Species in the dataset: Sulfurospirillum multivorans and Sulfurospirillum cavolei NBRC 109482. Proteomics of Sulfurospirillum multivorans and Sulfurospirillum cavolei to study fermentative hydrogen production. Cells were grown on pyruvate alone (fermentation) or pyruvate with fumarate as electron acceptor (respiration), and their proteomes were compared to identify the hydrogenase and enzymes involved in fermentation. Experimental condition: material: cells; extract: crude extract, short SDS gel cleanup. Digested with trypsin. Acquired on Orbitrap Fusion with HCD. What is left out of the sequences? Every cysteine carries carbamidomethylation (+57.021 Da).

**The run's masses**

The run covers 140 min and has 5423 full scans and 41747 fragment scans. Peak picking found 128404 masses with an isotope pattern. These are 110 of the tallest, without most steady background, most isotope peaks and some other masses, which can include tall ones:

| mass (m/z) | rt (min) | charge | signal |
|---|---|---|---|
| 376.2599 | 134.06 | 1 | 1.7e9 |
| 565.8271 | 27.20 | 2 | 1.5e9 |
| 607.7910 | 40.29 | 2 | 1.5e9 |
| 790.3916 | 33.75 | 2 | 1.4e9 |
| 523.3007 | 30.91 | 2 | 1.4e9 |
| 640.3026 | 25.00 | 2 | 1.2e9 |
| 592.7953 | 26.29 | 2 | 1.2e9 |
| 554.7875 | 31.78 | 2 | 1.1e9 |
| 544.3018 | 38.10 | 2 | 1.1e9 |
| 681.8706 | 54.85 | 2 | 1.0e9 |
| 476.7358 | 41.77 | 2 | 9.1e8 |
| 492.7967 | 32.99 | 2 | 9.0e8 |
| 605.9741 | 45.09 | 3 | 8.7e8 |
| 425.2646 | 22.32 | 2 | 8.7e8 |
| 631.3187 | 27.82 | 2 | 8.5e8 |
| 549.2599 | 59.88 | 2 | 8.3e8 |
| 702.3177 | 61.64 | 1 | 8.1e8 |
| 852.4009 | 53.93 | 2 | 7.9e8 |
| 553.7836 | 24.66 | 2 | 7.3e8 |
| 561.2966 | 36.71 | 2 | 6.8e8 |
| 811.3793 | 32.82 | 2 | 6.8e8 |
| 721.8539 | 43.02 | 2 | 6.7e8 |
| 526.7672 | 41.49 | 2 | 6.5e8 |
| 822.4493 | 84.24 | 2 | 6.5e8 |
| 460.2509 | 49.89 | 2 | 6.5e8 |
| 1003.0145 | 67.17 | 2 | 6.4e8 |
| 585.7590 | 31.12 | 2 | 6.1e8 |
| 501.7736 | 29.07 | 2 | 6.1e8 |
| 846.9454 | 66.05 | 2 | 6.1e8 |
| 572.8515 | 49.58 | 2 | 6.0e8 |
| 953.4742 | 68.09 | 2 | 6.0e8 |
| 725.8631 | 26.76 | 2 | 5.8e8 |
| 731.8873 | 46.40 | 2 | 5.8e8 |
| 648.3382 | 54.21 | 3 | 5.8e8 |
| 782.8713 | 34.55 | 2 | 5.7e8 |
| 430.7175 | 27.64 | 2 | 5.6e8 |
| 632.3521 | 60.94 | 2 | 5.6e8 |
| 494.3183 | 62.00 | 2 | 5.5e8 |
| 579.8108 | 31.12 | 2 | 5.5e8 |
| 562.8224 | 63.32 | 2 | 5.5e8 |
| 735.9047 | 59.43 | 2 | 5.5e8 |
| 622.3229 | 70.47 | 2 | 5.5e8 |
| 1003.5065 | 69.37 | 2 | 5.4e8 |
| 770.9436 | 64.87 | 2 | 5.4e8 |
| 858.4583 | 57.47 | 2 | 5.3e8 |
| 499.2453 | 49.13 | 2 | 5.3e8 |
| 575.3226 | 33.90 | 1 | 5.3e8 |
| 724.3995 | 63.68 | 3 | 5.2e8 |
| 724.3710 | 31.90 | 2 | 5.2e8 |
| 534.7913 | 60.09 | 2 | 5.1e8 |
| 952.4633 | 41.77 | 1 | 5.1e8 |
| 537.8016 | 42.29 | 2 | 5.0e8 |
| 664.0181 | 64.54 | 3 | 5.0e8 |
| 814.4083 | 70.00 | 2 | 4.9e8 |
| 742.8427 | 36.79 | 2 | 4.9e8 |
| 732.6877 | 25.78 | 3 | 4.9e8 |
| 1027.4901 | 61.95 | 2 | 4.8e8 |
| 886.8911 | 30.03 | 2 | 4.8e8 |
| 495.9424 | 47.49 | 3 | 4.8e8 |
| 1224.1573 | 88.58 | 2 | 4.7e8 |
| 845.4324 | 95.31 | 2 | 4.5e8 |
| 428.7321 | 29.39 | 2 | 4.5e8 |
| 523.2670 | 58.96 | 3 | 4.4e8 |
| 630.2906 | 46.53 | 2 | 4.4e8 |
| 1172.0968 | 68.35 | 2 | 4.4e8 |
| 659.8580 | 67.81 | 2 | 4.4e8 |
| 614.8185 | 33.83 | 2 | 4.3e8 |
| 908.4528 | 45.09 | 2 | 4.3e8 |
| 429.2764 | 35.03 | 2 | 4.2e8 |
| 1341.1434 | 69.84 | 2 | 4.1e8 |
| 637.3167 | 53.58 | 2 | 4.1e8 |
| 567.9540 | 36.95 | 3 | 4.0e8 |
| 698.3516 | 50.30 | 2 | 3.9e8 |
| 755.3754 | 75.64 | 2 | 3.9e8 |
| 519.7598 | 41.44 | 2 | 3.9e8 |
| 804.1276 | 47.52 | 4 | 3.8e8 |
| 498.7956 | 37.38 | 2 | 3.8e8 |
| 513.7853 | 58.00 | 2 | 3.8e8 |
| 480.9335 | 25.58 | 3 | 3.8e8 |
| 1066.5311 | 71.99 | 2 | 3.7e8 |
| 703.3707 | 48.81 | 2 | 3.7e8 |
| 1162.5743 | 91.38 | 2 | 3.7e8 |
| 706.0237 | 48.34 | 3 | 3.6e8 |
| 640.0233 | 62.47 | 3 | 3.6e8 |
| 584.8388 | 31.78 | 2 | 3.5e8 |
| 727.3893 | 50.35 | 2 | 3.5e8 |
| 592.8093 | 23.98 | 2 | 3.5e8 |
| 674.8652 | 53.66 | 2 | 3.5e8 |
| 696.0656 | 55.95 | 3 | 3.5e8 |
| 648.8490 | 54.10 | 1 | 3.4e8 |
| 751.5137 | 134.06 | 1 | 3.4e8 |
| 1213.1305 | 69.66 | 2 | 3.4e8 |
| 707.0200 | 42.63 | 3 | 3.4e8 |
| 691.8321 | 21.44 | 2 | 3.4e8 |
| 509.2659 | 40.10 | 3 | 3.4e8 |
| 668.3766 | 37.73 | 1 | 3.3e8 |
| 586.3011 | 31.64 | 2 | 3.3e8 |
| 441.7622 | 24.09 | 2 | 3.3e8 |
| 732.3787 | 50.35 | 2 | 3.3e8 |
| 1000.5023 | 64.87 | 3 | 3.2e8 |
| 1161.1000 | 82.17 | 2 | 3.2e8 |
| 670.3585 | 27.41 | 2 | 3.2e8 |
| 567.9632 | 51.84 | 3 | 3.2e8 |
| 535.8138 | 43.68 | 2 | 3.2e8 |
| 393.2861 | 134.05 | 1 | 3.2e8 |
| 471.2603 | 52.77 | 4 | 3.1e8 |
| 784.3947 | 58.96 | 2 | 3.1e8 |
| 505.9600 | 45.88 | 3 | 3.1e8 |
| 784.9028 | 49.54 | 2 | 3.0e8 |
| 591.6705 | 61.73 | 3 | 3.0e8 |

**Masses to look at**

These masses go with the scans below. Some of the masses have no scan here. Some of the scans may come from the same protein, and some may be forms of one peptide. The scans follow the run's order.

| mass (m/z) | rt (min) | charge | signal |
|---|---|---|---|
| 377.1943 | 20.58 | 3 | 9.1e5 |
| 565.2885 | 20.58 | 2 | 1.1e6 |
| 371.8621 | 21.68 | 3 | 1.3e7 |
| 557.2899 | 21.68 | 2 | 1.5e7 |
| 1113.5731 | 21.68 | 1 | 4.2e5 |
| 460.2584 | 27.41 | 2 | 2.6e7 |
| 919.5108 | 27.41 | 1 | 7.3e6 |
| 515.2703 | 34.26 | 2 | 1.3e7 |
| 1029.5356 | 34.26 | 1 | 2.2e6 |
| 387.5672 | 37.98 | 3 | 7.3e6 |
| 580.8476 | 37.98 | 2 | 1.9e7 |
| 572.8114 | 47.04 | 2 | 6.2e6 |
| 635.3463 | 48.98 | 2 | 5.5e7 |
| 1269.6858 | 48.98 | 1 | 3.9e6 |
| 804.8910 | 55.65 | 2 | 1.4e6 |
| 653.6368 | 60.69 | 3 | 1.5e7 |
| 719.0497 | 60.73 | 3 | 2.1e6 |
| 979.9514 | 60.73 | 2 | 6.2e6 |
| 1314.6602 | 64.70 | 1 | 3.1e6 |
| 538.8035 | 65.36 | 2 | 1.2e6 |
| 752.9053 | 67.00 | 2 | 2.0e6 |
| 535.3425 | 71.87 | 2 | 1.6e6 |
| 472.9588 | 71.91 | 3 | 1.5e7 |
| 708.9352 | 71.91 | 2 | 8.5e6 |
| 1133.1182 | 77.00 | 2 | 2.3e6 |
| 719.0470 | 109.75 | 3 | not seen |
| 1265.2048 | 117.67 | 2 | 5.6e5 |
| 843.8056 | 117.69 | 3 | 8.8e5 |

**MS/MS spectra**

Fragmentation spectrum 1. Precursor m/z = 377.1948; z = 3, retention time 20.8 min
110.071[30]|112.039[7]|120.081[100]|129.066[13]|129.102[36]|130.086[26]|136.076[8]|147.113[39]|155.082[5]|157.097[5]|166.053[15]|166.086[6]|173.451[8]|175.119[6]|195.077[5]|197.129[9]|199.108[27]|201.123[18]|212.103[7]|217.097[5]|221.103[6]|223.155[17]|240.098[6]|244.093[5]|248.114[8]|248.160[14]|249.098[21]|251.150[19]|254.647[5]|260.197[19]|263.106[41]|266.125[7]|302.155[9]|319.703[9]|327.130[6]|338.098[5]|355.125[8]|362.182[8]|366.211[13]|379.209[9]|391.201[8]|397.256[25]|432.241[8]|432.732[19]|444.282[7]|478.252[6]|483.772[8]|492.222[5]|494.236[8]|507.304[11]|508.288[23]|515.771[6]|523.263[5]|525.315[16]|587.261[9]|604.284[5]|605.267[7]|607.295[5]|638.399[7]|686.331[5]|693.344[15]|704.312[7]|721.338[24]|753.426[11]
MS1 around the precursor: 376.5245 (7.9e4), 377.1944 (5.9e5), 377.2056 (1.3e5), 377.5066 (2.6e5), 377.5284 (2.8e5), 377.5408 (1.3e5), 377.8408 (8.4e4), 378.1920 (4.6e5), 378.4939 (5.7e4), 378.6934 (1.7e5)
Candidate: M(+15.99)TQDIQHIK (confident)
Assignments:
H immonium: 110.071
y_1-H2O: 129.102
y_1-NH3: 130.086
y_1: 147.113
y_4-NH3++: 254.647
y_2: 260.197
y_5++: 319.703
int(IQH): 379.209
y_3: 397.256
y_7-H2O++: 432.241
y_7-NH3++: 432.732
int(DIQH): 494.236
y_4-H2O: 507.304
y_4-NH3: 508.288
y_4: 525.315
y_5: 638.399
y_6: 753.426

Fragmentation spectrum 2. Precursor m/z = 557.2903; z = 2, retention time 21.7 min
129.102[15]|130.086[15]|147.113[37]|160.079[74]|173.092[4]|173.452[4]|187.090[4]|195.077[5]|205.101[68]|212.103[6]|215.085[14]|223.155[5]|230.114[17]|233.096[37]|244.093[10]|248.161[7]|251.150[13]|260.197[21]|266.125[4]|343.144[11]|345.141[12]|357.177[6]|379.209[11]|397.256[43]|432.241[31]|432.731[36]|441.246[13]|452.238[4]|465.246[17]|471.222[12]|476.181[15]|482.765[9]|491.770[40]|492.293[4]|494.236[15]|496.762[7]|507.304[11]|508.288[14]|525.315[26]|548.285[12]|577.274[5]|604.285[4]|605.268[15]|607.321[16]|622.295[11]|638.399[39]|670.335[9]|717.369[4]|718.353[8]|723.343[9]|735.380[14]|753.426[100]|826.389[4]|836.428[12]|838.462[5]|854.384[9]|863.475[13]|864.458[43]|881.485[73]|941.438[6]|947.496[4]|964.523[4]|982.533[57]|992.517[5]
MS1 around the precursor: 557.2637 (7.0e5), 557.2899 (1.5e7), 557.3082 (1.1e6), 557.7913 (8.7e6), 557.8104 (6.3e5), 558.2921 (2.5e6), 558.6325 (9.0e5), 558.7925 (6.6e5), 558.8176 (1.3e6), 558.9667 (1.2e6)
Compared with scan 1, this peptide measures about 16.00 Da lighter. Recurring here: scan 1's y_1, y_2, y_3, y_4, y_5 and y_6.
Candidate: MTQDIQHIK (confident)
Assignments:
y_1-H2O: 129.102
y_1-NH3: 130.086
y_1: 147.113
a_2: 205.101
int(TQ-H2O): 212.103
b_2-H2O: 215.085
int(HI-CO): 223.155
int(TQ): 230.114
b_2: 233.096
int(QD): 244.093
int(HI): 251.150
y_2: 260.197
int(QH): 266.125
b_3-H2O: 343.144
int(TQD): 345.141
int(QDI): 357.177
int(IQH): 379.209
y_3: 397.256
y_7-H2O++: 432.241
y_7-NH3++: 432.731
y_7++: 441.246
b_4: 476.181
y_8-H2O++: 482.765
y_8++: 491.770
int(IQHI): 492.293
int(DIQH): 494.236
y_4-H2O: 507.304
y_4-NH3: 508.288
y_4: 525.315
precursor-H2O++: 548.285
y_5: 638.399
y_6: 753.426
a_7: 826.389
b_7: 854.384
y_7-H2O: 863.475
y_7-NH3: 864.458
y_7: 881.485
y_8-H2O: 964.523
y_8: 982.533

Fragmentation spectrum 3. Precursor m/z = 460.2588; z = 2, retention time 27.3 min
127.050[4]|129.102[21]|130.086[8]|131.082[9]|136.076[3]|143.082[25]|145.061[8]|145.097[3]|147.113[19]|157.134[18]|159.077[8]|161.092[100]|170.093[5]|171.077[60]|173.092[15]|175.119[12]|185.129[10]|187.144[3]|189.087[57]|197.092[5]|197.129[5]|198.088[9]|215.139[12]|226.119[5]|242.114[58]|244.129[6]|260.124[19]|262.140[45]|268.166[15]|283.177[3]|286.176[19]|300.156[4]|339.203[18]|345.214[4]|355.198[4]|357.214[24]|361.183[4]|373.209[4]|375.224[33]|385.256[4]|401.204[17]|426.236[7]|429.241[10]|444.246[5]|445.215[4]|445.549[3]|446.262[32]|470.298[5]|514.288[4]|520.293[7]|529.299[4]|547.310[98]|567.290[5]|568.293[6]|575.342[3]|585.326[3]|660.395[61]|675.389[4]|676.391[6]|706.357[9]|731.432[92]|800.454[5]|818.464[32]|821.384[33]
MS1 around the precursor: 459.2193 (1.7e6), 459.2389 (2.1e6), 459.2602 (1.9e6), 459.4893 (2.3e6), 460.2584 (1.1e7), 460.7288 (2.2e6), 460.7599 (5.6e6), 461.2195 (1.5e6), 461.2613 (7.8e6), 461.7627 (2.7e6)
Candidate: TSAITALDK (confident)
Assignments:
y_1-H2O: 129.102
y_1-NH3: 130.086
int(SA-CO): 131.082
int(TA-CO): 145.097
y_1: 147.113
int(AI-CO): 157.134
int(SA): 159.077
a_2: 161.092
b_2-H2O: 171.077
int(TA): 173.092
int(AI): 185.129
int(IT-CO): 187.144
b_2: 189.087
int(IT-H2O): 197.129
int(IT): 215.139
b_3-H2O: 242.114
y_2-H2O: 244.129
b_3: 260.124
y_2: 262.140
int(AIT-H2O): 268.166
int(AIT): 286.176
int(ALD): 300.156
a_4: 345.214
b_4-H2O: 355.198
y_3-H2O: 357.214
b_4: 373.209
y_3: 375.224
int(TALD): 401.204
y_4: 446.262
y_5-H2O: 529.299
y_5: 547.310
y_6: 660.395
y_7: 731.432
y_8-H2O: 800.454
y_8: 818.464

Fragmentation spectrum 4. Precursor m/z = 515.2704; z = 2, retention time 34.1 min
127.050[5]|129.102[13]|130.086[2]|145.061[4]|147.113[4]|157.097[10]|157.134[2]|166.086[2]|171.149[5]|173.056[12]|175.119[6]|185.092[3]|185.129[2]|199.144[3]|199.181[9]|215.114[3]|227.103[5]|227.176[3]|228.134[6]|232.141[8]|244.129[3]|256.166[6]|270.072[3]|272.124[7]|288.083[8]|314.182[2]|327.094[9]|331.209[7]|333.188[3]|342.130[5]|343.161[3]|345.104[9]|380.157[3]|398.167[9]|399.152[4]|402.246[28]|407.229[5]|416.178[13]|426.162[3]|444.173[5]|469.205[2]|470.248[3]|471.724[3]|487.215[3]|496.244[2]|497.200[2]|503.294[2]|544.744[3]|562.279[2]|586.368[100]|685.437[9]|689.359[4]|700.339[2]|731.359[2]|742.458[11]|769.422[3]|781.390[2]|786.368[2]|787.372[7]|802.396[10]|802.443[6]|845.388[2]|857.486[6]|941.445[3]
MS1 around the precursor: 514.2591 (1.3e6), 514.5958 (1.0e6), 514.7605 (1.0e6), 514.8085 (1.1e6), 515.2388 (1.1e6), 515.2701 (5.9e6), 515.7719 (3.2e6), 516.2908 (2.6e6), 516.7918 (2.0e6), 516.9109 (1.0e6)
Candidate: GDDGVAIAVGR (confident)
Assignments:
int(GV-CO): 129.102
a_2: 145.061
int(GV): 157.097
int(AI-CO): 157.134
b_2: 173.056
y_1: 175.119
int(AI): 185.129
y_2-NH3: 215.114
int(GVA): 228.134
y_2: 232.141
int(AIA): 256.166
b_3-H2O: 270.072
int(DGV): 272.124
b_3: 288.083
y_3-NH3: 314.182
b_4-H2O: 327.094
y_3: 331.209
int(DGVA): 343.161
b_4: 345.104
y_4: 402.246
a_5: 416.178
b_5-H2O: 426.162
b_5: 444.173
b_6-H2O: 497.200
y_6: 586.368
y_7: 685.437
y_8: 742.458
y_9: 857.486

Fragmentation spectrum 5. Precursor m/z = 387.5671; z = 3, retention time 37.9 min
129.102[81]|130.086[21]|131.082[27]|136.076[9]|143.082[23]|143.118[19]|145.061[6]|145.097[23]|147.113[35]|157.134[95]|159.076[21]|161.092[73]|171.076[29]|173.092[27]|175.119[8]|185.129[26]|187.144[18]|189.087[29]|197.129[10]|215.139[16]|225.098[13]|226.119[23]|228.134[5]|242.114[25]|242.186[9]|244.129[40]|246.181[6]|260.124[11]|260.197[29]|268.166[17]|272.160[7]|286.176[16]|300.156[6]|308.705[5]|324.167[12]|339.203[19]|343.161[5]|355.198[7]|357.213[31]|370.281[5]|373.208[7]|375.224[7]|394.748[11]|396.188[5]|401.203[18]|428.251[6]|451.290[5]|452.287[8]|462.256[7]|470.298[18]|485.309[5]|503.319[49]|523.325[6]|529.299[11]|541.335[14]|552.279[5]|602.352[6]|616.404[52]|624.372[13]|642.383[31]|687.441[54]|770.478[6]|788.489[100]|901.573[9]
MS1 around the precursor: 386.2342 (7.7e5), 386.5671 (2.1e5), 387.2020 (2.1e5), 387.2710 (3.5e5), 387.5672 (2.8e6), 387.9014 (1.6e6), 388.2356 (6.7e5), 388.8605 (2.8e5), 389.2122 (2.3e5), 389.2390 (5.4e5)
Against scan 3, the neutral mass is about 241.18 Da heavier. The peaks in common include that scan's b_2, b_3, b_4 and y_1. Shifted by that mass: that scan's y_2 to 503.319 (y_4 here), y_3 to 616.404 (y_5 here), y_4 to 687.441 (y_6 here), y_5 to 788.489 (y_7 here), y_6 to 901.573 (y_8 here).
Candidate: TSAITALDKLK (confident)
Assignments:
y_1-H2O: 129.102
y_1-NH3: 130.086
int(SA-CO): 131.082
int(TA-CO): 145.097
y_1: 147.113
int(AI-CO): 157.134
int(SA): 159.076
a_2: 161.092
b_2-H2O: 171.076
int(TA): 173.092
int(AI): 185.129
int(IT-CO): 187.144
b_2: 189.087
int(IT-H2O): 197.129
int(IT): 215.139
b_3-H2O: 242.114
y_2-H2O: 242.186
int(DK): 244.129
b_3: 260.124
y_2: 260.197
int(AIT-H2O): 268.166
int(SAI): 272.160
int(AIT): 286.176
int(ALD): 300.156
y_5++: 308.705
b_4-H2O: 355.198
int(LDK): 357.213
y_3-H2O: 370.281
b_4: 373.208
y_7++: 394.748
int(TALD): 401.203
int(ALDK): 428.251
y_8++: 451.290
int(LDKL): 470.298
y_4-H2O: 485.309
y_4: 503.319
y_5: 616.404
y_6: 687.441
y_7-H2O: 770.478
y_7: 788.489
y_8: 901.573

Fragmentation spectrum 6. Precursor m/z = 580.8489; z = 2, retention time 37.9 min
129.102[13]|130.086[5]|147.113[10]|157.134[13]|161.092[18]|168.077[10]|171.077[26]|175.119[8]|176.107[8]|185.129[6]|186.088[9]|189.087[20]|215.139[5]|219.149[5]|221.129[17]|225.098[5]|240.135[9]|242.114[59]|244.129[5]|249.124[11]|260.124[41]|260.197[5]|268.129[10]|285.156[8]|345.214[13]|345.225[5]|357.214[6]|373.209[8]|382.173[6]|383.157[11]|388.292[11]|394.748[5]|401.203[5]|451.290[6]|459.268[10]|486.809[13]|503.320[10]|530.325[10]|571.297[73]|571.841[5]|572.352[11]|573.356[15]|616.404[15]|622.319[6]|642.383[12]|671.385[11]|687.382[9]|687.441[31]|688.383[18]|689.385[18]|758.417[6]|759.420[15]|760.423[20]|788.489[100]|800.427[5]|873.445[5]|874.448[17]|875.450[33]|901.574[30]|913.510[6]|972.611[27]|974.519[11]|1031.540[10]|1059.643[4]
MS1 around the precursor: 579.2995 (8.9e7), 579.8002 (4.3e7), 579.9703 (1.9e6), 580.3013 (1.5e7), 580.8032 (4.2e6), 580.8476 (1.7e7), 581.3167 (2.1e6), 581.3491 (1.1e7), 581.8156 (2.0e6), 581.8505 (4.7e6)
The same neutral mass as scan 5, at another charge and at about the same time. The peaks in common include scan 5's y_2, y_4, y_5, y_6, y_7, y_7++, y_8 and y_8++.
Candidate: TSAITALDKLK (confident)
Assignments:
y_1-H2O: 129.102
y_1-NH3: 130.086
y_1: 147.113
int(AI-CO): 157.134
a_2: 161.092
b_2-H2O: 171.077
int(AI): 185.129
b_2: 189.087
int(IT): 215.139
b_3-H2O: 242.114
int(DK): 244.129
b_3: 260.124
y_2: 260.197
a_4: 345.214
int(LDK): 357.214
b_4: 373.209
y_3: 388.292
y_7++: 394.748
int(TALD): 401.203
y_8++: 451.290
y_9++: 486.809
y_4: 503.320
y_10++: 530.325
precursor-H2O++: 571.841
y_5: 616.404
y_6: 687.441
y_7: 788.489
y_8: 901.574
y_9: 972.611
y_10: 1059.643

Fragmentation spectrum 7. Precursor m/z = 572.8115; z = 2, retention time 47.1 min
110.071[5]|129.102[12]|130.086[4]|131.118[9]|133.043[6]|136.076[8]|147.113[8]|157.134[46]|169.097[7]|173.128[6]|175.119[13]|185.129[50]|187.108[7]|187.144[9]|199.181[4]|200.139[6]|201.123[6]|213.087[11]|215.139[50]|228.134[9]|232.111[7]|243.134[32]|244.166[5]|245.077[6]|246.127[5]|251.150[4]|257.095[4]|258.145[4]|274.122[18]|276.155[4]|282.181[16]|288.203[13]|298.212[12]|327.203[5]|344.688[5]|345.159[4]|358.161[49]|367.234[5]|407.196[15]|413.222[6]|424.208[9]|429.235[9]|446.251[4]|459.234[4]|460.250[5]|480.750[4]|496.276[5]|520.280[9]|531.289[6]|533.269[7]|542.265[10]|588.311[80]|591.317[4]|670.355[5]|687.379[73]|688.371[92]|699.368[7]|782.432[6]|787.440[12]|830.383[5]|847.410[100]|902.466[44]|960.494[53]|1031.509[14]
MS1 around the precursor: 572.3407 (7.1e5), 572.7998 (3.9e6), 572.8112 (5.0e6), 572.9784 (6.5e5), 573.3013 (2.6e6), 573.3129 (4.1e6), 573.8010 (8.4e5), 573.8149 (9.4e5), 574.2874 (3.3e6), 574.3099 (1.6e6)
Candidate: ALLCVGNELR (confident)
Assignments:
C(cam) immonium: 133.043
a_2: 157.134
y_1: 175.119
b_2: 185.129
int(LC-CO): 246.127
int(LC): 274.122
y_2: 288.203
b_3: 298.212
y_7++: 424.208
y_8++: 480.750
y_4: 531.289
y_5: 588.311
y_6-NH3: 670.355
y_6: 687.379
y_7-NH3: 830.383
y_7: 847.410
y_8: 960.494
Probably co-isolated: LEDVPALMEK (2+, m/z 572.80): y_1 147.113, b_2 243.134, y_2 276.155, b_3 358.161, y_3 407.196, y_4 520.280, y_5 591.317, y_6 688.371, y_7 787.440, y_8 902.466, y_9 1031.509

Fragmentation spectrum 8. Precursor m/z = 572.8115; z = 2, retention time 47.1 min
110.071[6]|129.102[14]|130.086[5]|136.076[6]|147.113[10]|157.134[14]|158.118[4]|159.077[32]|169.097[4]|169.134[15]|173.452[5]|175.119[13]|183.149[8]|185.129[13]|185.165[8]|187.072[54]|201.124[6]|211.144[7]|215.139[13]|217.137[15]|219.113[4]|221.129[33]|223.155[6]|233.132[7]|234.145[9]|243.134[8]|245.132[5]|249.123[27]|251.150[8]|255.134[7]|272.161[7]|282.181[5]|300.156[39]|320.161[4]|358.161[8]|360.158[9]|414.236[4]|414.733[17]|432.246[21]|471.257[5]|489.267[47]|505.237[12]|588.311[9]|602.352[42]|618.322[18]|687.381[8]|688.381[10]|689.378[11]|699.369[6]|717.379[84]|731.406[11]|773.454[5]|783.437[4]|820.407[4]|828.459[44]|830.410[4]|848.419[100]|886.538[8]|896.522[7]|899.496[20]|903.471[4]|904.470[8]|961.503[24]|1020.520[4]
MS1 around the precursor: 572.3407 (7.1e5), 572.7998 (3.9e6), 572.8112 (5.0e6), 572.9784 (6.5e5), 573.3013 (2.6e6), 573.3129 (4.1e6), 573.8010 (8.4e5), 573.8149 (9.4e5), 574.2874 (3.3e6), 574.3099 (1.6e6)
The same precursor as scan 7 and at about the same time. Recurring here: that scan's b_2, y_1, y_5 and y_6.
Candidate: ALLCVGNELR (fairly confident)
Assignments:
a_2: 157.134
y_1: 175.119
b_2: 185.129
y_5: 588.311
y_6: 687.381

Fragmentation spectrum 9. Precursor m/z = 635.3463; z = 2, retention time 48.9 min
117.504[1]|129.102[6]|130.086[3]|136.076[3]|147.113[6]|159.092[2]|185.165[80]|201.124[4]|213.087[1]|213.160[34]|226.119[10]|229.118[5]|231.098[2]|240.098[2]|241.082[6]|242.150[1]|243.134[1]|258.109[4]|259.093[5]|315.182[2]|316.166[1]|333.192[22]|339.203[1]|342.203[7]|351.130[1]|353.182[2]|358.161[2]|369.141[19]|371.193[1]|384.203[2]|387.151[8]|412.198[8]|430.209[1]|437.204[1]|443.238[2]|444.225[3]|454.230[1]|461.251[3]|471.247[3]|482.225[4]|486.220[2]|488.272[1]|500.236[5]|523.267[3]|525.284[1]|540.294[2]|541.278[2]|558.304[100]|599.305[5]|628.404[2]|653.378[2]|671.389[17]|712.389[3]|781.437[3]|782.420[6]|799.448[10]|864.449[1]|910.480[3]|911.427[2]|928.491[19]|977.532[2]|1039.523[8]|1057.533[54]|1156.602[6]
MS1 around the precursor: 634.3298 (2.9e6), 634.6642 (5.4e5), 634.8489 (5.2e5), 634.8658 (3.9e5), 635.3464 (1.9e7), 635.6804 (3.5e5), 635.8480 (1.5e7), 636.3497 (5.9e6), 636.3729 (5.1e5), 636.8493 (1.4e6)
Candidate: LVEEQLPQWK (confident)
Assignments:
y_1-H2O: 129.102
y_1-NH3: 130.086
y_1: 147.113
W immonium: 159.092
a_2: 185.165
int(VE-CO): 201.124
b_2: 213.160
int(PQ): 226.119
int(VE): 229.118
int(EE-CO): 231.098
int(EQ-H2O): 240.098
int(EE-H2O): 241.082
int(QL): 242.150
int(EQ): 258.109
int(EE): 259.093
y_2-H2O: 315.182
y_2-NH3: 316.166
y_2: 333.192
int(QLP): 339.203
b_3: 342.203
int(EQL-H2O): 353.182
int(VEE): 358.161
int(EEQ-H2O): 369.141
int(EQL): 371.193
int(EEQ): 387.151
int(PQW): 412.198
y_3-H2O: 443.238
y_3-NH3: 444.225
y_3: 461.251
b_4: 471.247
int(VEEQ): 486.220
int(EEQL): 500.236
int(LPQW): 525.284
y_4-H2O: 540.294
y_4-NH3: 541.278
y_4: 558.304
b_5: 599.305
y_5: 671.389
b_6: 712.389
y_6-NH3: 782.420
y_6: 799.448
y_7-H2O: 910.480
y_7: 928.491
y_8-H2O: 1039.523
y_8: 1057.533
y_9: 1156.602

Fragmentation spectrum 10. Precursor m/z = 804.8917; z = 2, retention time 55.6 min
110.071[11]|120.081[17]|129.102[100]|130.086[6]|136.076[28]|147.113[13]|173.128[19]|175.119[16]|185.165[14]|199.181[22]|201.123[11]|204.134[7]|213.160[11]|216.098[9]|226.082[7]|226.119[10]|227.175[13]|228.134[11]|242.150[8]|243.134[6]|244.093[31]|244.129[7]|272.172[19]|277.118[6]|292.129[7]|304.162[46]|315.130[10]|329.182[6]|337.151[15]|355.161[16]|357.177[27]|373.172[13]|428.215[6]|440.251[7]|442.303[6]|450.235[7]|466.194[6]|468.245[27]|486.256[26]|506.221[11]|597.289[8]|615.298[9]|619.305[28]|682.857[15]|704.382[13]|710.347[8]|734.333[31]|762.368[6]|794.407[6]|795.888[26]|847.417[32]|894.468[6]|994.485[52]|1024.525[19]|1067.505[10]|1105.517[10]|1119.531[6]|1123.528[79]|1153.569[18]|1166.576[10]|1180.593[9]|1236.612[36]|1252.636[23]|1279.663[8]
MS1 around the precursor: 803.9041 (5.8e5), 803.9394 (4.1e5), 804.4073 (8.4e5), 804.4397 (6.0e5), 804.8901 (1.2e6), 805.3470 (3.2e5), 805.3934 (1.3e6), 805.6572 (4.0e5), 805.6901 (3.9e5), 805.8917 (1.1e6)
Candidate: EDKIEFLDLSDER (confident)
Assignments:
F immonium: 120.081
int(LS-CO): 173.128
y_1: 175.119
int(LS): 201.123
int(IE): 243.134
int(DK): 244.129
int(EF): 277.118
y_2: 304.162
b_3-H2O: 355.161
b_3: 373.172
b_4-H2O: 468.245
b_4: 486.256
y_4: 506.221
b_5-H2O: 597.289
b_5: 615.298
y_5: 619.305
y_11++: 682.857
y_6: 734.333
b_6: 762.368
precursor-H2O++: 795.888
y_7: 847.417
y_8: 994.485
y_9-H2O: 1105.517
y_9: 1123.528
y_10: 1236.612

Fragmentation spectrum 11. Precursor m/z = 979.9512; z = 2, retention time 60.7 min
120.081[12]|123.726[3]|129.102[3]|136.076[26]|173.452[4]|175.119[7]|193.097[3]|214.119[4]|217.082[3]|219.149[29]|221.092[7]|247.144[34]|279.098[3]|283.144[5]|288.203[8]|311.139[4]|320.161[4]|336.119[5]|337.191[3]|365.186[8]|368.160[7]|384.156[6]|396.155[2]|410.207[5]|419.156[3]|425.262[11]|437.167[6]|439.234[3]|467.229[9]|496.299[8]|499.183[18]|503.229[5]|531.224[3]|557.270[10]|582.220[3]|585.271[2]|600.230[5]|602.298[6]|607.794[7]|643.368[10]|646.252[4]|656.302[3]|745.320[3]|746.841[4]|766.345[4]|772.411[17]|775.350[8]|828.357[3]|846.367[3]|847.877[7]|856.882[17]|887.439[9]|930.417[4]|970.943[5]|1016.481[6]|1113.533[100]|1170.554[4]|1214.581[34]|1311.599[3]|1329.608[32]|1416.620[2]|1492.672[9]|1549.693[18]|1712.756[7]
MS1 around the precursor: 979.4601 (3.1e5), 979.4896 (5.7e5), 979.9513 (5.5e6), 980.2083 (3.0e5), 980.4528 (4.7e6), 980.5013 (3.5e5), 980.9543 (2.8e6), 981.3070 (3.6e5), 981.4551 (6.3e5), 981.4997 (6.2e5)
Candidate: VFYGYDTPEDEFAHLR (confident)
Assignments:
F immonium: 120.081
Y immonium: 136.076
y_1: 175.119
int(YG-CO): 193.097
int(DT): 217.082
a_2: 219.149
int(YG): 221.092
b_2: 247.144
int(YD): 279.098
int(FY-CO): 283.144
y_2: 288.203
int(FY): 311.139
int(GYD): 336.119
int(FYG): 368.160
int(YGY): 384.156
b_3: 410.207
y_3: 425.262
int(GYDT): 437.167
a_4: 439.234
b_4: 467.229
y_4: 496.299
int(YGYD): 499.183
int(FYGY): 531.224
y_9++: 557.270
y_10++: 607.794
y_5: 643.368
y_11-H2O++: 656.302
b_6: 745.320
y_12++: 746.841
y_13-H2O++: 766.345
y_6: 772.411
y_13++: 775.350
b_7-H2O: 828.357
b_7: 846.367
y_14-H2O++: 847.877
y_14++: 856.882
y_7: 887.439
y_15++: 930.417
precursor-H2O++: 970.943
y_8: 1016.481
y_9: 1113.533
y_10: 1214.581
y_11-H2O: 1311.599
y_11: 1329.608
y_12: 1492.672
y_13: 1549.693
y_14: 1712.756

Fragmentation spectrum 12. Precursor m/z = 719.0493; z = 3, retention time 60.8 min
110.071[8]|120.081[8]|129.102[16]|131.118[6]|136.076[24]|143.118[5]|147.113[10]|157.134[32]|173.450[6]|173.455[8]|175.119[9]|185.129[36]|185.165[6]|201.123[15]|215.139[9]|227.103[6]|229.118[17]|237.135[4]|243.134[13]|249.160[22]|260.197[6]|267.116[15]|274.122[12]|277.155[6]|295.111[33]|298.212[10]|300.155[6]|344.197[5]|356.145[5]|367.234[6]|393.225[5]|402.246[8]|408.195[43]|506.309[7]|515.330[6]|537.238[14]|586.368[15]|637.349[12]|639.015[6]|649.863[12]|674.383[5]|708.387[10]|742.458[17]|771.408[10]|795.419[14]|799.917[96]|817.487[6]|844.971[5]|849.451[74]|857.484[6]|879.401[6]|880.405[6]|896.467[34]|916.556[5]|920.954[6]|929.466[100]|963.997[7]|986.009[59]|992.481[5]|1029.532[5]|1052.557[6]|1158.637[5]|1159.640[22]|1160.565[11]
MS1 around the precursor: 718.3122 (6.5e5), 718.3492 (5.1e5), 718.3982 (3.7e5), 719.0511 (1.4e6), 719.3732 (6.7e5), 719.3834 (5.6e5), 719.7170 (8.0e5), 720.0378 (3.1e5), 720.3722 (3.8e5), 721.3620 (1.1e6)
Against scan 7, the neutral mass is about 1010.52 Da heavier. Shared peaks include that scan's b_2, b_3 and y_1. Shifted by that mass, divided by the ion's charge: scan 7's y_7++ to 929.466 (y_18++ here), y_8++ to 986.009 (y_19++ here).
Candidate: ALLCVGNELRGDDGVAIAVGR (confident)
Assignments:
a_2: 157.134
y_1: 175.119
b_2: 185.129
int(EL-CO): 215.139
int(EL): 243.134
int(LC): 274.122
b_3: 298.212
y_4: 402.246
y_5: 515.330
y_6: 586.368
y_13++: 649.863
y_8: 742.458
y_15++: 771.408
y_16++: 799.917
y_17++: 849.451
y_9: 857.484
y_18-NH3++: 920.954
y_18++: 929.466
y_19++: 986.009
y_11: 1029.532
Probably co-isolated: VEAPLHVNDQGVTSAMLFAR (3+, m/z 719.04): b_2 229.118, b_3 300.155, y_3 393.225, y_4 506.309, y_5 637.349, y_6 708.387, y_7 795.419, y_8 896.467, y_10 1052.557, b_11 1160.565

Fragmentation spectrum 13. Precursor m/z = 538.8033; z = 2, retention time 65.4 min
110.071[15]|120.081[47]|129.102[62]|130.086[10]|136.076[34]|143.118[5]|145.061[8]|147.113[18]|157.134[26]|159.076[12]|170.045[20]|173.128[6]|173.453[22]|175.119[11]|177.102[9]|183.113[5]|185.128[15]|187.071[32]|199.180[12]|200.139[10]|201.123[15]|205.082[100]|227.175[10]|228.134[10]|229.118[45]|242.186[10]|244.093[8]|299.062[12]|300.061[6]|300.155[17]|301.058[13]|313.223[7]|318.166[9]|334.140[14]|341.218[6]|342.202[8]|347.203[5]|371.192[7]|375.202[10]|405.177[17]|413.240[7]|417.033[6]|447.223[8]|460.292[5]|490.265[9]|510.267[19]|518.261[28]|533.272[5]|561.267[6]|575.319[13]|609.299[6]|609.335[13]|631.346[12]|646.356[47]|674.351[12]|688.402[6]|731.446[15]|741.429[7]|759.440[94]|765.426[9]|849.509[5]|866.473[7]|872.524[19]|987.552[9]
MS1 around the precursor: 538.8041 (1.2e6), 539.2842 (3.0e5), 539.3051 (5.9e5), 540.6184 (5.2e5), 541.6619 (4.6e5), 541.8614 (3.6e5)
Candidate: LKAFDALLDA (confident)
Assignments:
F immonium: 120.081
y_2-H2O: 187.071
y_2: 205.082
b_2: 242.186
y_3-H2O: 300.155
b_3: 313.223
y_3: 318.166
int(AFD): 334.140
int(LLD): 342.202
int(AFDA): 405.177
y_4-H2O: 413.240
int(FDAL): 447.223
b_4: 460.292
b_5: 575.319
b_6: 646.356
a_7: 731.446
b_7-H2O: 741.429
b_7: 759.440
b_8: 872.524
b_9: 987.552

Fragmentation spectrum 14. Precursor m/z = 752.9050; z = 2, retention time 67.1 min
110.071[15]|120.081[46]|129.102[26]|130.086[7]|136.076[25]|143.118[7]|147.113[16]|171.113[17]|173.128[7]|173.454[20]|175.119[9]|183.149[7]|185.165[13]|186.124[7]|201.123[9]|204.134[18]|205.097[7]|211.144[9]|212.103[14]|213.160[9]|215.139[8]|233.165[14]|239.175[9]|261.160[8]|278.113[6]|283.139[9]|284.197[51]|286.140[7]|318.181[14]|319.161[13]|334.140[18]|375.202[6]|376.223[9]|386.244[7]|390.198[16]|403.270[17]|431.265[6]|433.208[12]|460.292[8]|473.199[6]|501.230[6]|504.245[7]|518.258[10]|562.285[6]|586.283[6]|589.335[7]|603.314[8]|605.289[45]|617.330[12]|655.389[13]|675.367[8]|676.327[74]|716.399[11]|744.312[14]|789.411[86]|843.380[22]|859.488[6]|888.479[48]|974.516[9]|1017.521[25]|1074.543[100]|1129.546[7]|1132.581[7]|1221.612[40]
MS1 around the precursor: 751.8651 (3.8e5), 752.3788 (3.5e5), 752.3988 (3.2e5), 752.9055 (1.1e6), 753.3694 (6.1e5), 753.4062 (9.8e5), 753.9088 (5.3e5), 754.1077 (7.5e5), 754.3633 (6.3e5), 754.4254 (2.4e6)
Candidate: LGLFGEVIASQADGK (confident)
Assignments:
F immonium: 120.081
y_1-H2O: 129.102
y_1-NH3: 130.086
a_2: 143.118
y_1: 147.113
b_2: 171.113
int(VI-CO): 185.165
y_2-H2O: 186.124
y_2: 204.134
int(FG): 205.097
int(VI): 213.160
int(LF-CO): 233.165
int(LF): 261.160
b_3: 284.197
int(GEV): 286.140
int(GLF): 318.181
y_3: 319.161
int(FGE): 334.140
int(GLFG): 375.202
y_4: 390.198
a_4: 403.270
b_4: 431.265
int(FGEV): 433.208
y_5-NH3: 501.230
y_5: 518.258
a_6: 589.335
y_6: 605.289
b_6: 617.330
y_7: 676.327
b_7: 716.399
y_8: 789.411
y_9: 888.479
y_10: 1017.521
y_11: 1074.543
y_12: 1221.612

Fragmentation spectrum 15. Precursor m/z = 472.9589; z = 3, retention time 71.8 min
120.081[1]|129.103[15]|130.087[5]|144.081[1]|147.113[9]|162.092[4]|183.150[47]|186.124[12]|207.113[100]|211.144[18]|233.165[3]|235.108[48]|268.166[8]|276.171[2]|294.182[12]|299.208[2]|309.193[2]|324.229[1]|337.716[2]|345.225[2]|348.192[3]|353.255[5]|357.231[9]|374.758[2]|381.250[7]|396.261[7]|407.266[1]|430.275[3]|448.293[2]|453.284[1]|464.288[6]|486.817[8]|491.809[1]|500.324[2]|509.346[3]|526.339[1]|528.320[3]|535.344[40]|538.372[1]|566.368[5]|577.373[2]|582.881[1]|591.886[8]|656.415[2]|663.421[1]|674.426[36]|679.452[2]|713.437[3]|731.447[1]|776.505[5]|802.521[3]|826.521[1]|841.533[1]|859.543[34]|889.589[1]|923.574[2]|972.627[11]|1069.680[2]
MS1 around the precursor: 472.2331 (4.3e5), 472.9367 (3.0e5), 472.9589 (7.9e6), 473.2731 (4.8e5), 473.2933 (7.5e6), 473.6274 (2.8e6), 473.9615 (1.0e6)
Candidate: SFLPIGKPLGIFK (confident)
Assignments:
F immonium: 120.081
y_1-H2O: 129.103
y_1-NH3: 130.087
y_1: 147.113
int(LP-CO): 183.150
int(GK): 186.124
a_2: 207.113
int(LP): 211.144
b_2: 235.108
int(PIG): 268.166
y_2-H2O: 276.171
y_2: 294.182
int(IGK): 299.208
int(LPI): 324.229
y_6++: 337.716
b_3: 348.192
y_10+++: 357.231
int(LPIG): 381.250
int(PIGK): 396.261
y_3: 407.266
y_8++: 430.275
y_4: 464.288
y_9++: 486.817
int(PLGIF): 528.320
y_10++: 535.344
y_5: 577.373
y_11++: 591.886
y_6: 674.426
y_7: 802.521
y_8: 859.543
y_9: 972.627
y_10: 1069.680

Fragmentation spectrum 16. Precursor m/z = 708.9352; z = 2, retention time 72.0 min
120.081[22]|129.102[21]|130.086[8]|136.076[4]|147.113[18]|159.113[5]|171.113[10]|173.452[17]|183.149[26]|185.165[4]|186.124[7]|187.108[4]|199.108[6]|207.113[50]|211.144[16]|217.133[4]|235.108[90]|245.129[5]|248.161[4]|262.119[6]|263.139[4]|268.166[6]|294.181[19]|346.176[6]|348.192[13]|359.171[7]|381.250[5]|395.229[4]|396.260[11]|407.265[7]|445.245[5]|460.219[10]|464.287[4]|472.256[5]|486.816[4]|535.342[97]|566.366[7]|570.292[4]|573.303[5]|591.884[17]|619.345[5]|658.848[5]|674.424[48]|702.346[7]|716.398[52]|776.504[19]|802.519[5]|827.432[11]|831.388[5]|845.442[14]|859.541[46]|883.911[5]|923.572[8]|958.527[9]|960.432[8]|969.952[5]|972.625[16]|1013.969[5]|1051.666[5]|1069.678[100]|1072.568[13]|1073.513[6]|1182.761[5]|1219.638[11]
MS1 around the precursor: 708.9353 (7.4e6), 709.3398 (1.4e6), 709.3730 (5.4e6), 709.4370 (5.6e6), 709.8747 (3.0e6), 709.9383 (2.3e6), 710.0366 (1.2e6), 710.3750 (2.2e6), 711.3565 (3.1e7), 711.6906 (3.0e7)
The same neutral mass as scan 15, in a different charge state and at about the same time. The peaks in common include that scan's y_6, y_7, y_8, y_9, y_9++, y_10, y_10++ and y_11++.
Candidate: SFLPIGKPLGIFK (confident)
Assignments:
F immonium: 120.081
y_1-H2O: 129.102
y_1-NH3: 130.086
y_1: 147.113
int(IG): 171.113
int(LP-CO): 183.149
int(GK): 186.124
a_2: 207.113
int(LP): 211.144
b_2: 235.108
int(PIG): 268.166
y_2: 294.181
b_3: 348.192
int(LPIG): 381.250
int(PIGK): 396.260
y_3: 407.265
b_4: 445.245
y_4: 464.287
y_9++: 486.816
y_10++: 535.342
y_11++: 591.884
y_6: 674.424
y_7: 802.519
y_8: 859.541
y_9: 972.625
y_10: 1069.678
y_11: 1182.761
Probably co-isolated: TPFNIEPPDFLK (2+, m/z 709.37): b_2 199.108, b_3 346.176, b_4 460.219, b_5 573.303, y_5 619.345, b_6 702.346, y_6 716.398, y_7 845.442, y_8 958.527, y_9 1072.568, y_10 1219.638

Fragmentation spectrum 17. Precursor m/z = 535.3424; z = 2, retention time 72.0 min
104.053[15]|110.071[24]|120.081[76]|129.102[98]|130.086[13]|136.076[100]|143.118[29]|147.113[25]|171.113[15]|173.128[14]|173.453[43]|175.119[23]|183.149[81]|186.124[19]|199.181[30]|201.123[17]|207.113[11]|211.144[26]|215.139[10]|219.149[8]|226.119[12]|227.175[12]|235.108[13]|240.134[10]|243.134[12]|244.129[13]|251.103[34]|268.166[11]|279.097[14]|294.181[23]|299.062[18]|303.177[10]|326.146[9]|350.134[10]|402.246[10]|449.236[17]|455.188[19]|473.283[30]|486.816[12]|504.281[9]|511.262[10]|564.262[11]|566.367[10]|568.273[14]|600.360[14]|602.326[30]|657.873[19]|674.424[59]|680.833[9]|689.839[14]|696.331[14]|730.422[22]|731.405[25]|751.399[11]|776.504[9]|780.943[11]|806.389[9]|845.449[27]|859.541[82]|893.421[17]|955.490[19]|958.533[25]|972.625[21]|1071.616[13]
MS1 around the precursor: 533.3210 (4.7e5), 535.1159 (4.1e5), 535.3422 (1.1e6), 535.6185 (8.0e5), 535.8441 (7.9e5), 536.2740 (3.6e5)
Relative to scan 15, this peptide measures about 347.18 Da lighter. Shared peaks include that scan's y_1, y_2, y_6, y_8, y_9 and y_9++.
Candidate: PIGKPLGIFK (confident)
Assignments:
F immonium: 120.081
y_1-H2O: 129.102
y_1-NH3: 130.086
y_1: 147.113
a_2: 183.149
b_2: 211.144
b_3: 268.166
y_2: 294.181
y_9++: 486.816
y_6: 674.424
b_8: 776.504
y_8: 859.541
y_9: 972.625

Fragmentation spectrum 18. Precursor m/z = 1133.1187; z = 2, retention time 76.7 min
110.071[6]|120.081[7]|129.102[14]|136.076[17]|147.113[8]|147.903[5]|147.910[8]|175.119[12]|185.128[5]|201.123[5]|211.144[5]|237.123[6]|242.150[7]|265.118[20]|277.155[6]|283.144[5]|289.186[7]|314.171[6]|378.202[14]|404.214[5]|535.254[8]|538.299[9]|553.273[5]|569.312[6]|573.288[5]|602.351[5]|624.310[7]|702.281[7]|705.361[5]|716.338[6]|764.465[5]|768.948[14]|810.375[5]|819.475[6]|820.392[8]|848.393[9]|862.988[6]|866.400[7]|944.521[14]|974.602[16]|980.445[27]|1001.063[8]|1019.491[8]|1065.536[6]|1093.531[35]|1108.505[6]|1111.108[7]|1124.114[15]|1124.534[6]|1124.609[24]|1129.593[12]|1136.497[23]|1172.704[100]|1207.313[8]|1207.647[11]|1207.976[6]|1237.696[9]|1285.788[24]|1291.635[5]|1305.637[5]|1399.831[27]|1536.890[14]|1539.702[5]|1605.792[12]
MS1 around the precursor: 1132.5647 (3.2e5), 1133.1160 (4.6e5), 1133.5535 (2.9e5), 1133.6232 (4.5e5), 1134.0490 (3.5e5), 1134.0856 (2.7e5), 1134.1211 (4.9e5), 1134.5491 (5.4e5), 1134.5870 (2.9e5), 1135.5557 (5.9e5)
Candidate: TYIYSTHNLPTPILLSYLR (confident)
Assignments:
H immonium: 110.071
Y immonium: 136.076
y_1: 175.119
int(LS): 201.123
int(LP): 211.144
a_2: 237.123
b_2: 265.118
int(YI): 277.155
b_3: 378.202
y_4: 538.299
y_6: 764.465
y_13++: 768.948
y_14++: 819.475
b_7-H2O: 848.393
y_15++: 862.988
b_7: 866.400
y_16++: 944.521
y_8: 974.602
b_8: 980.445
y_17++: 1001.063
a_9: 1065.536
b_9: 1093.531
precursor-H2O++: 1124.114
precursor-NH3++: 1124.609
y_10: 1172.704
y_11: 1285.788
b_11: 1291.635
y_12: 1399.831
y_13: 1536.890

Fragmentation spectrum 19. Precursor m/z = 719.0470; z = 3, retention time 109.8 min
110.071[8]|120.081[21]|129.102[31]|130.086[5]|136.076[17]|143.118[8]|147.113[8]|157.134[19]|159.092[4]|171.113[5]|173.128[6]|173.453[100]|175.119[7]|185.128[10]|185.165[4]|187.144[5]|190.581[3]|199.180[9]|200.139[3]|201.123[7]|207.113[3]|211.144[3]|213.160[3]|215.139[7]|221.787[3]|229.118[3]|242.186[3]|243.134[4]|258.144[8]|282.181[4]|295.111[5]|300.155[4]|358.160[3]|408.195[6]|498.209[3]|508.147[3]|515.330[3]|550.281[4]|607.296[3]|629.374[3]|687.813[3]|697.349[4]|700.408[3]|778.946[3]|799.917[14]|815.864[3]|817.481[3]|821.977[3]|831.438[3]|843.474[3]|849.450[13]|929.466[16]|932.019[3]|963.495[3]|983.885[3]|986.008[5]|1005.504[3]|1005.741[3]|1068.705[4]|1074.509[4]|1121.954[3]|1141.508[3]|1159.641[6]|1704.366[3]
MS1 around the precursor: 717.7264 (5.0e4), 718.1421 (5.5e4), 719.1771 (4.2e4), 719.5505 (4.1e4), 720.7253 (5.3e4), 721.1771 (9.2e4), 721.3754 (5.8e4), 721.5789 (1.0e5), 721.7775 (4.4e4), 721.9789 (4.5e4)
The same precursor as scan 12, but 49 min later. The peaks in common include scan 12's b_2, y_1, y_5, y_16++, y_17++, y_18++ and y_19++.
Candidate: ALLCVGNELRGDDGVAIAVGR (fairly confident)
Assignments:
a_2: 157.134
y_1: 175.119
b_2: 185.128
y_5: 515.330
y_16++: 799.917
y_17++: 849.450
y_18++: 929.466
y_19++: 986.008

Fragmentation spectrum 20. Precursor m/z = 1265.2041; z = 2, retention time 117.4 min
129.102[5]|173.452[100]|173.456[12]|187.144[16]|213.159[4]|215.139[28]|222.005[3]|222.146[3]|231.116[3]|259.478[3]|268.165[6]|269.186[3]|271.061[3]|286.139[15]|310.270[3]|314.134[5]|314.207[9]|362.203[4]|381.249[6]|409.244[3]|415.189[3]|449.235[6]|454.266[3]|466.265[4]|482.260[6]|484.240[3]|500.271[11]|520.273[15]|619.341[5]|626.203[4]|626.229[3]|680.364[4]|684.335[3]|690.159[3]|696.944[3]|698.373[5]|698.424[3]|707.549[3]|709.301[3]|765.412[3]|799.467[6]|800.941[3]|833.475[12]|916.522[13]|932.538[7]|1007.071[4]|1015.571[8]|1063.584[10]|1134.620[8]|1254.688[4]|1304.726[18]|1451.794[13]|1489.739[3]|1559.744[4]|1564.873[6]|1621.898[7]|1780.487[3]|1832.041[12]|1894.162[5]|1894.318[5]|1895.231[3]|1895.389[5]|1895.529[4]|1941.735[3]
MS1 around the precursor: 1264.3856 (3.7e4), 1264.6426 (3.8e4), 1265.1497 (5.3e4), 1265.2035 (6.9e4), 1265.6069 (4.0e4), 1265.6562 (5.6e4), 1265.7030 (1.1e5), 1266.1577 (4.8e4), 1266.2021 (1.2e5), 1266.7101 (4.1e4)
Candidate: TIVADPTPLGLFGLAMVTLVASSQK (confident)
Assignments:
y_1-H2O: 129.102
a_2: 187.144
int(IV): 213.159
b_2: 215.139
int(MV): 231.116
int(PLG): 268.165
int(VAD): 286.139
int(DPT): 314.134
b_3: 314.207
y_3: 362.203
int(PLGL): 381.249
int(PTPL): 409.244
y_4: 449.235
int(PTPLG): 466.265
b_5-H2O: 482.260
b_5: 500.271
y_5: 520.273
y_6: 619.341
b_7-H2O: 680.364
b_7: 698.373
y_8: 833.475
y_18++: 916.522
y_9: 932.538
y_20++: 1015.571
y_10: 1063.584
y_11: 1134.620
y_13: 1304.726
y_14: 1451.794
y_15: 1564.873
y_16: 1621.898
y_18: 1832.041

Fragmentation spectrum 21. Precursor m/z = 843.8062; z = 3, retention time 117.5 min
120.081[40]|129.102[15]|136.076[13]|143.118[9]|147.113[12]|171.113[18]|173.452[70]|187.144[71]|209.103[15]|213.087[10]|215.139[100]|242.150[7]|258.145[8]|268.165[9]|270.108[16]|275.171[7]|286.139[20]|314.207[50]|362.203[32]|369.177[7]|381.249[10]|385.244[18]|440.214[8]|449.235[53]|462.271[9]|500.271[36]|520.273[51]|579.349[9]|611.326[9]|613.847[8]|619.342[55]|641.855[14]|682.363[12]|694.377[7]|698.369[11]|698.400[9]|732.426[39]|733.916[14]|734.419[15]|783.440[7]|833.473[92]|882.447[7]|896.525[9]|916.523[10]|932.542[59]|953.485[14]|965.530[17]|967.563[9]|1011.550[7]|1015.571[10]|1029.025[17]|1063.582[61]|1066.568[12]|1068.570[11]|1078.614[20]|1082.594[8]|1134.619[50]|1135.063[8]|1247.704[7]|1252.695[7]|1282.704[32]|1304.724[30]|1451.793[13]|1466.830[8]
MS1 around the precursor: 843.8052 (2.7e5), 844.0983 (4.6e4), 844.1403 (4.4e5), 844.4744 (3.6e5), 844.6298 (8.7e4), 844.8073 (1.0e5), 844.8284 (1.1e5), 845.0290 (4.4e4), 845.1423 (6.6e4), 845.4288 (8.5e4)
Same neutral mass as scan 20, in a different charge state and at about the same time. Recurring here: scan 20's y_8, y_9, y_10, y_11, y_13, y_14, y_18++ and y_20++.
Candidate: TIVADPTPLGLFGLAMVTLVASSQK (confident)
Assignments:
F immonium: 120.081
y_1-H2O: 129.102
int(VA-CO): 143.118
y_1: 147.113
int(VA): 171.113
a_2: 187.144
int(DP): 213.087
b_2: 215.139
int(GLA): 242.150
y_2-NH3: 258.145
int(PLG): 268.165
y_2: 275.171
int(VAD): 286.139
b_3: 314.207
y_3: 362.203
int(PLGL): 381.249
b_4: 385.244
y_4: 449.235
b_5: 500.271
y_5: 520.273
int(PTPLGL): 579.349
y_6: 619.342
b_7: 698.369
y_7: 732.426
y_8: 833.473
y_18++: 916.523
y_9: 932.542
b_10: 965.530
y_20++: 1015.571
y_10: 1063.582
b_11: 1078.614
y_11: 1134.619
y_12: 1247.704
b_13: 1282.704
y_13: 1304.724
y_14: 1451.793
b_15: 1466.830

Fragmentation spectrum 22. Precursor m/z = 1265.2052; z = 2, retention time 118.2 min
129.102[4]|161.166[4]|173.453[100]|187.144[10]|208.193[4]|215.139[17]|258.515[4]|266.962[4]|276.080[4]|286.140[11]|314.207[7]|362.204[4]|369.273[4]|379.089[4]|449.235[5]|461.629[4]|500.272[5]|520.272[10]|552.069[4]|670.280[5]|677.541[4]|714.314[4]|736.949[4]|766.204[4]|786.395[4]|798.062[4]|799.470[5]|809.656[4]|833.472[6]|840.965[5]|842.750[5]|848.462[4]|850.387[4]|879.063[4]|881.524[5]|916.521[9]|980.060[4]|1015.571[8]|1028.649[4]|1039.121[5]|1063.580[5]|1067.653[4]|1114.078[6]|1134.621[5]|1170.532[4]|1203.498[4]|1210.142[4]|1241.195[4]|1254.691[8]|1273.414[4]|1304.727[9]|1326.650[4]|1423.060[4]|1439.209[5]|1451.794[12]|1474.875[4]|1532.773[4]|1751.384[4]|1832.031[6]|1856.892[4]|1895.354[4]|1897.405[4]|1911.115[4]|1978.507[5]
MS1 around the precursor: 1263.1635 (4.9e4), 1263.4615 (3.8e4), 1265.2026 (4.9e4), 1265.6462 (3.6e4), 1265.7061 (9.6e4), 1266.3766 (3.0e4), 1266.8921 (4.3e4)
The same neutral mass as scan 21, at another charge. The peaks in common include scan 21's y_5, y_8, y_10, y_11, y_13, y_14, y_18++ and y_20++.
Candidate: TIVADPTPLGLFGLAMVTLVASSQK (confident)
Assignments:
y_1-H2O: 129.102
a_2: 187.144
b_2: 215.139
int(VAD): 286.140
b_3: 314.207
y_3: 362.204
y_4: 449.235
b_5: 500.272
y_5: 520.272
y_8: 833.472
y_18++: 916.521
y_20++: 1015.571
y_10: 1063.580
y_11: 1134.621
y_13: 1304.727
y_14: 1451.794
y_18: 1832.031

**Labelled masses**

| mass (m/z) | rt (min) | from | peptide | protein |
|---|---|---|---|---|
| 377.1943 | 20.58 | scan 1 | M(+15.99)TQDIQHIK | YaaH family transporter (A0AA86E0A0) |
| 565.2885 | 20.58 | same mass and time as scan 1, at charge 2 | M(+15.99)TQDIQHIK | YaaH family transporter (A0AA86E0A0) |
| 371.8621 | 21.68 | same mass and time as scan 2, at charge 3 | MTQDIQHIK | YaaH family transporter (A0AA86E0A0) |
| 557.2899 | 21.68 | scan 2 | MTQDIQHIK | YaaH family transporter (A0AA86E0A0) |
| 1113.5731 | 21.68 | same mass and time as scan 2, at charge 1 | MTQDIQHIK | YaaH family transporter (A0AA86E0A0) |
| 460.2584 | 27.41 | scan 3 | TSAITALDK | hyfK |
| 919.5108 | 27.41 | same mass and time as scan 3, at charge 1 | TSAITALDK | hyfK |
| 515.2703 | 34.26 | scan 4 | GDDGVAIAVGR | hyfK |
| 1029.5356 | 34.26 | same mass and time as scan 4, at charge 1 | GDDGVAIAVGR | hyfK |
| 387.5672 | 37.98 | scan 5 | TSAITALDKLK | hyfK |
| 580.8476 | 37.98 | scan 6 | TSAITALDKLK | hyfK |
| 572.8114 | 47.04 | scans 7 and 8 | ALLCVGNELR | hyfK |
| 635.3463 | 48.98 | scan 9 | LVEEQLPQWK | hyfK |
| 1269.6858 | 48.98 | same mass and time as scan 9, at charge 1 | LVEEQLPQWK | hyfK |
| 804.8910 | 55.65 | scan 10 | EDKIEFLDLSDER | hyfK |
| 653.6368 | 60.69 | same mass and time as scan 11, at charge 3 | VFYGYDTPEDEFAHLR | hyfK |
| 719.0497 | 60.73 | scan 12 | ALLCVGNELRGDDGVAIAVGR | hyfK |
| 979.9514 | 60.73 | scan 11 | VFYGYDTPEDEFAHLR | hyfK |
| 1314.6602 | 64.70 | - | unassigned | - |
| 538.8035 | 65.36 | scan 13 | LKAFDALLDA | hyfK |
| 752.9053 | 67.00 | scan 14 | LGLFGEVIASQADGK | YaaH family transporter (A0AA86E0A0) |
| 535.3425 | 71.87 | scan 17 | PIGKPLGIFK | YaaH family transporter (A0AA86E0A0) |
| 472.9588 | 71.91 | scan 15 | SFLPIGKPLGIFK | YaaH family transporter (A0AA86E0A0) |
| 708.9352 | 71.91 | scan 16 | SFLPIGKPLGIFK | YaaH family transporter (A0AA86E0A0) |
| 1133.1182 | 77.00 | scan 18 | TYIYSTHNLPTPILLSYLR | hyfK |
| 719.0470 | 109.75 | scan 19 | ALLCVGNELRGDDGVAIAVGR | hyfK |
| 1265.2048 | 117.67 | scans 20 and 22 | TIVADPTPLGLFGLAMVTLVASSQK | YaaH family transporter (A0AA86E0A0) |
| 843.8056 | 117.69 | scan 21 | TIVADPTPLGLFGLAMVTLVASSQK | YaaH family transporter (A0AA86E0A0) |

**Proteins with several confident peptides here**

- Scans 1, 2, 14, 15, 16, 17, 20, 21 and 22: 5 peptides of YaaH family transporter (SMUL_2445, A0AA86E0A0). These scans cover residues 1-34, 93-107 and 190-202 of its 202 residues.
- Scans 3, 4, 5, 6, 7, 8, 9, 10, 11, 12, 13, 18 and 19: 10 peptides of Hydrogenase 4 maturation protease (hyfK, A0AA86DYU5). These scans cover residues 4-50, 68-99 and 130-148 of its 148 residues.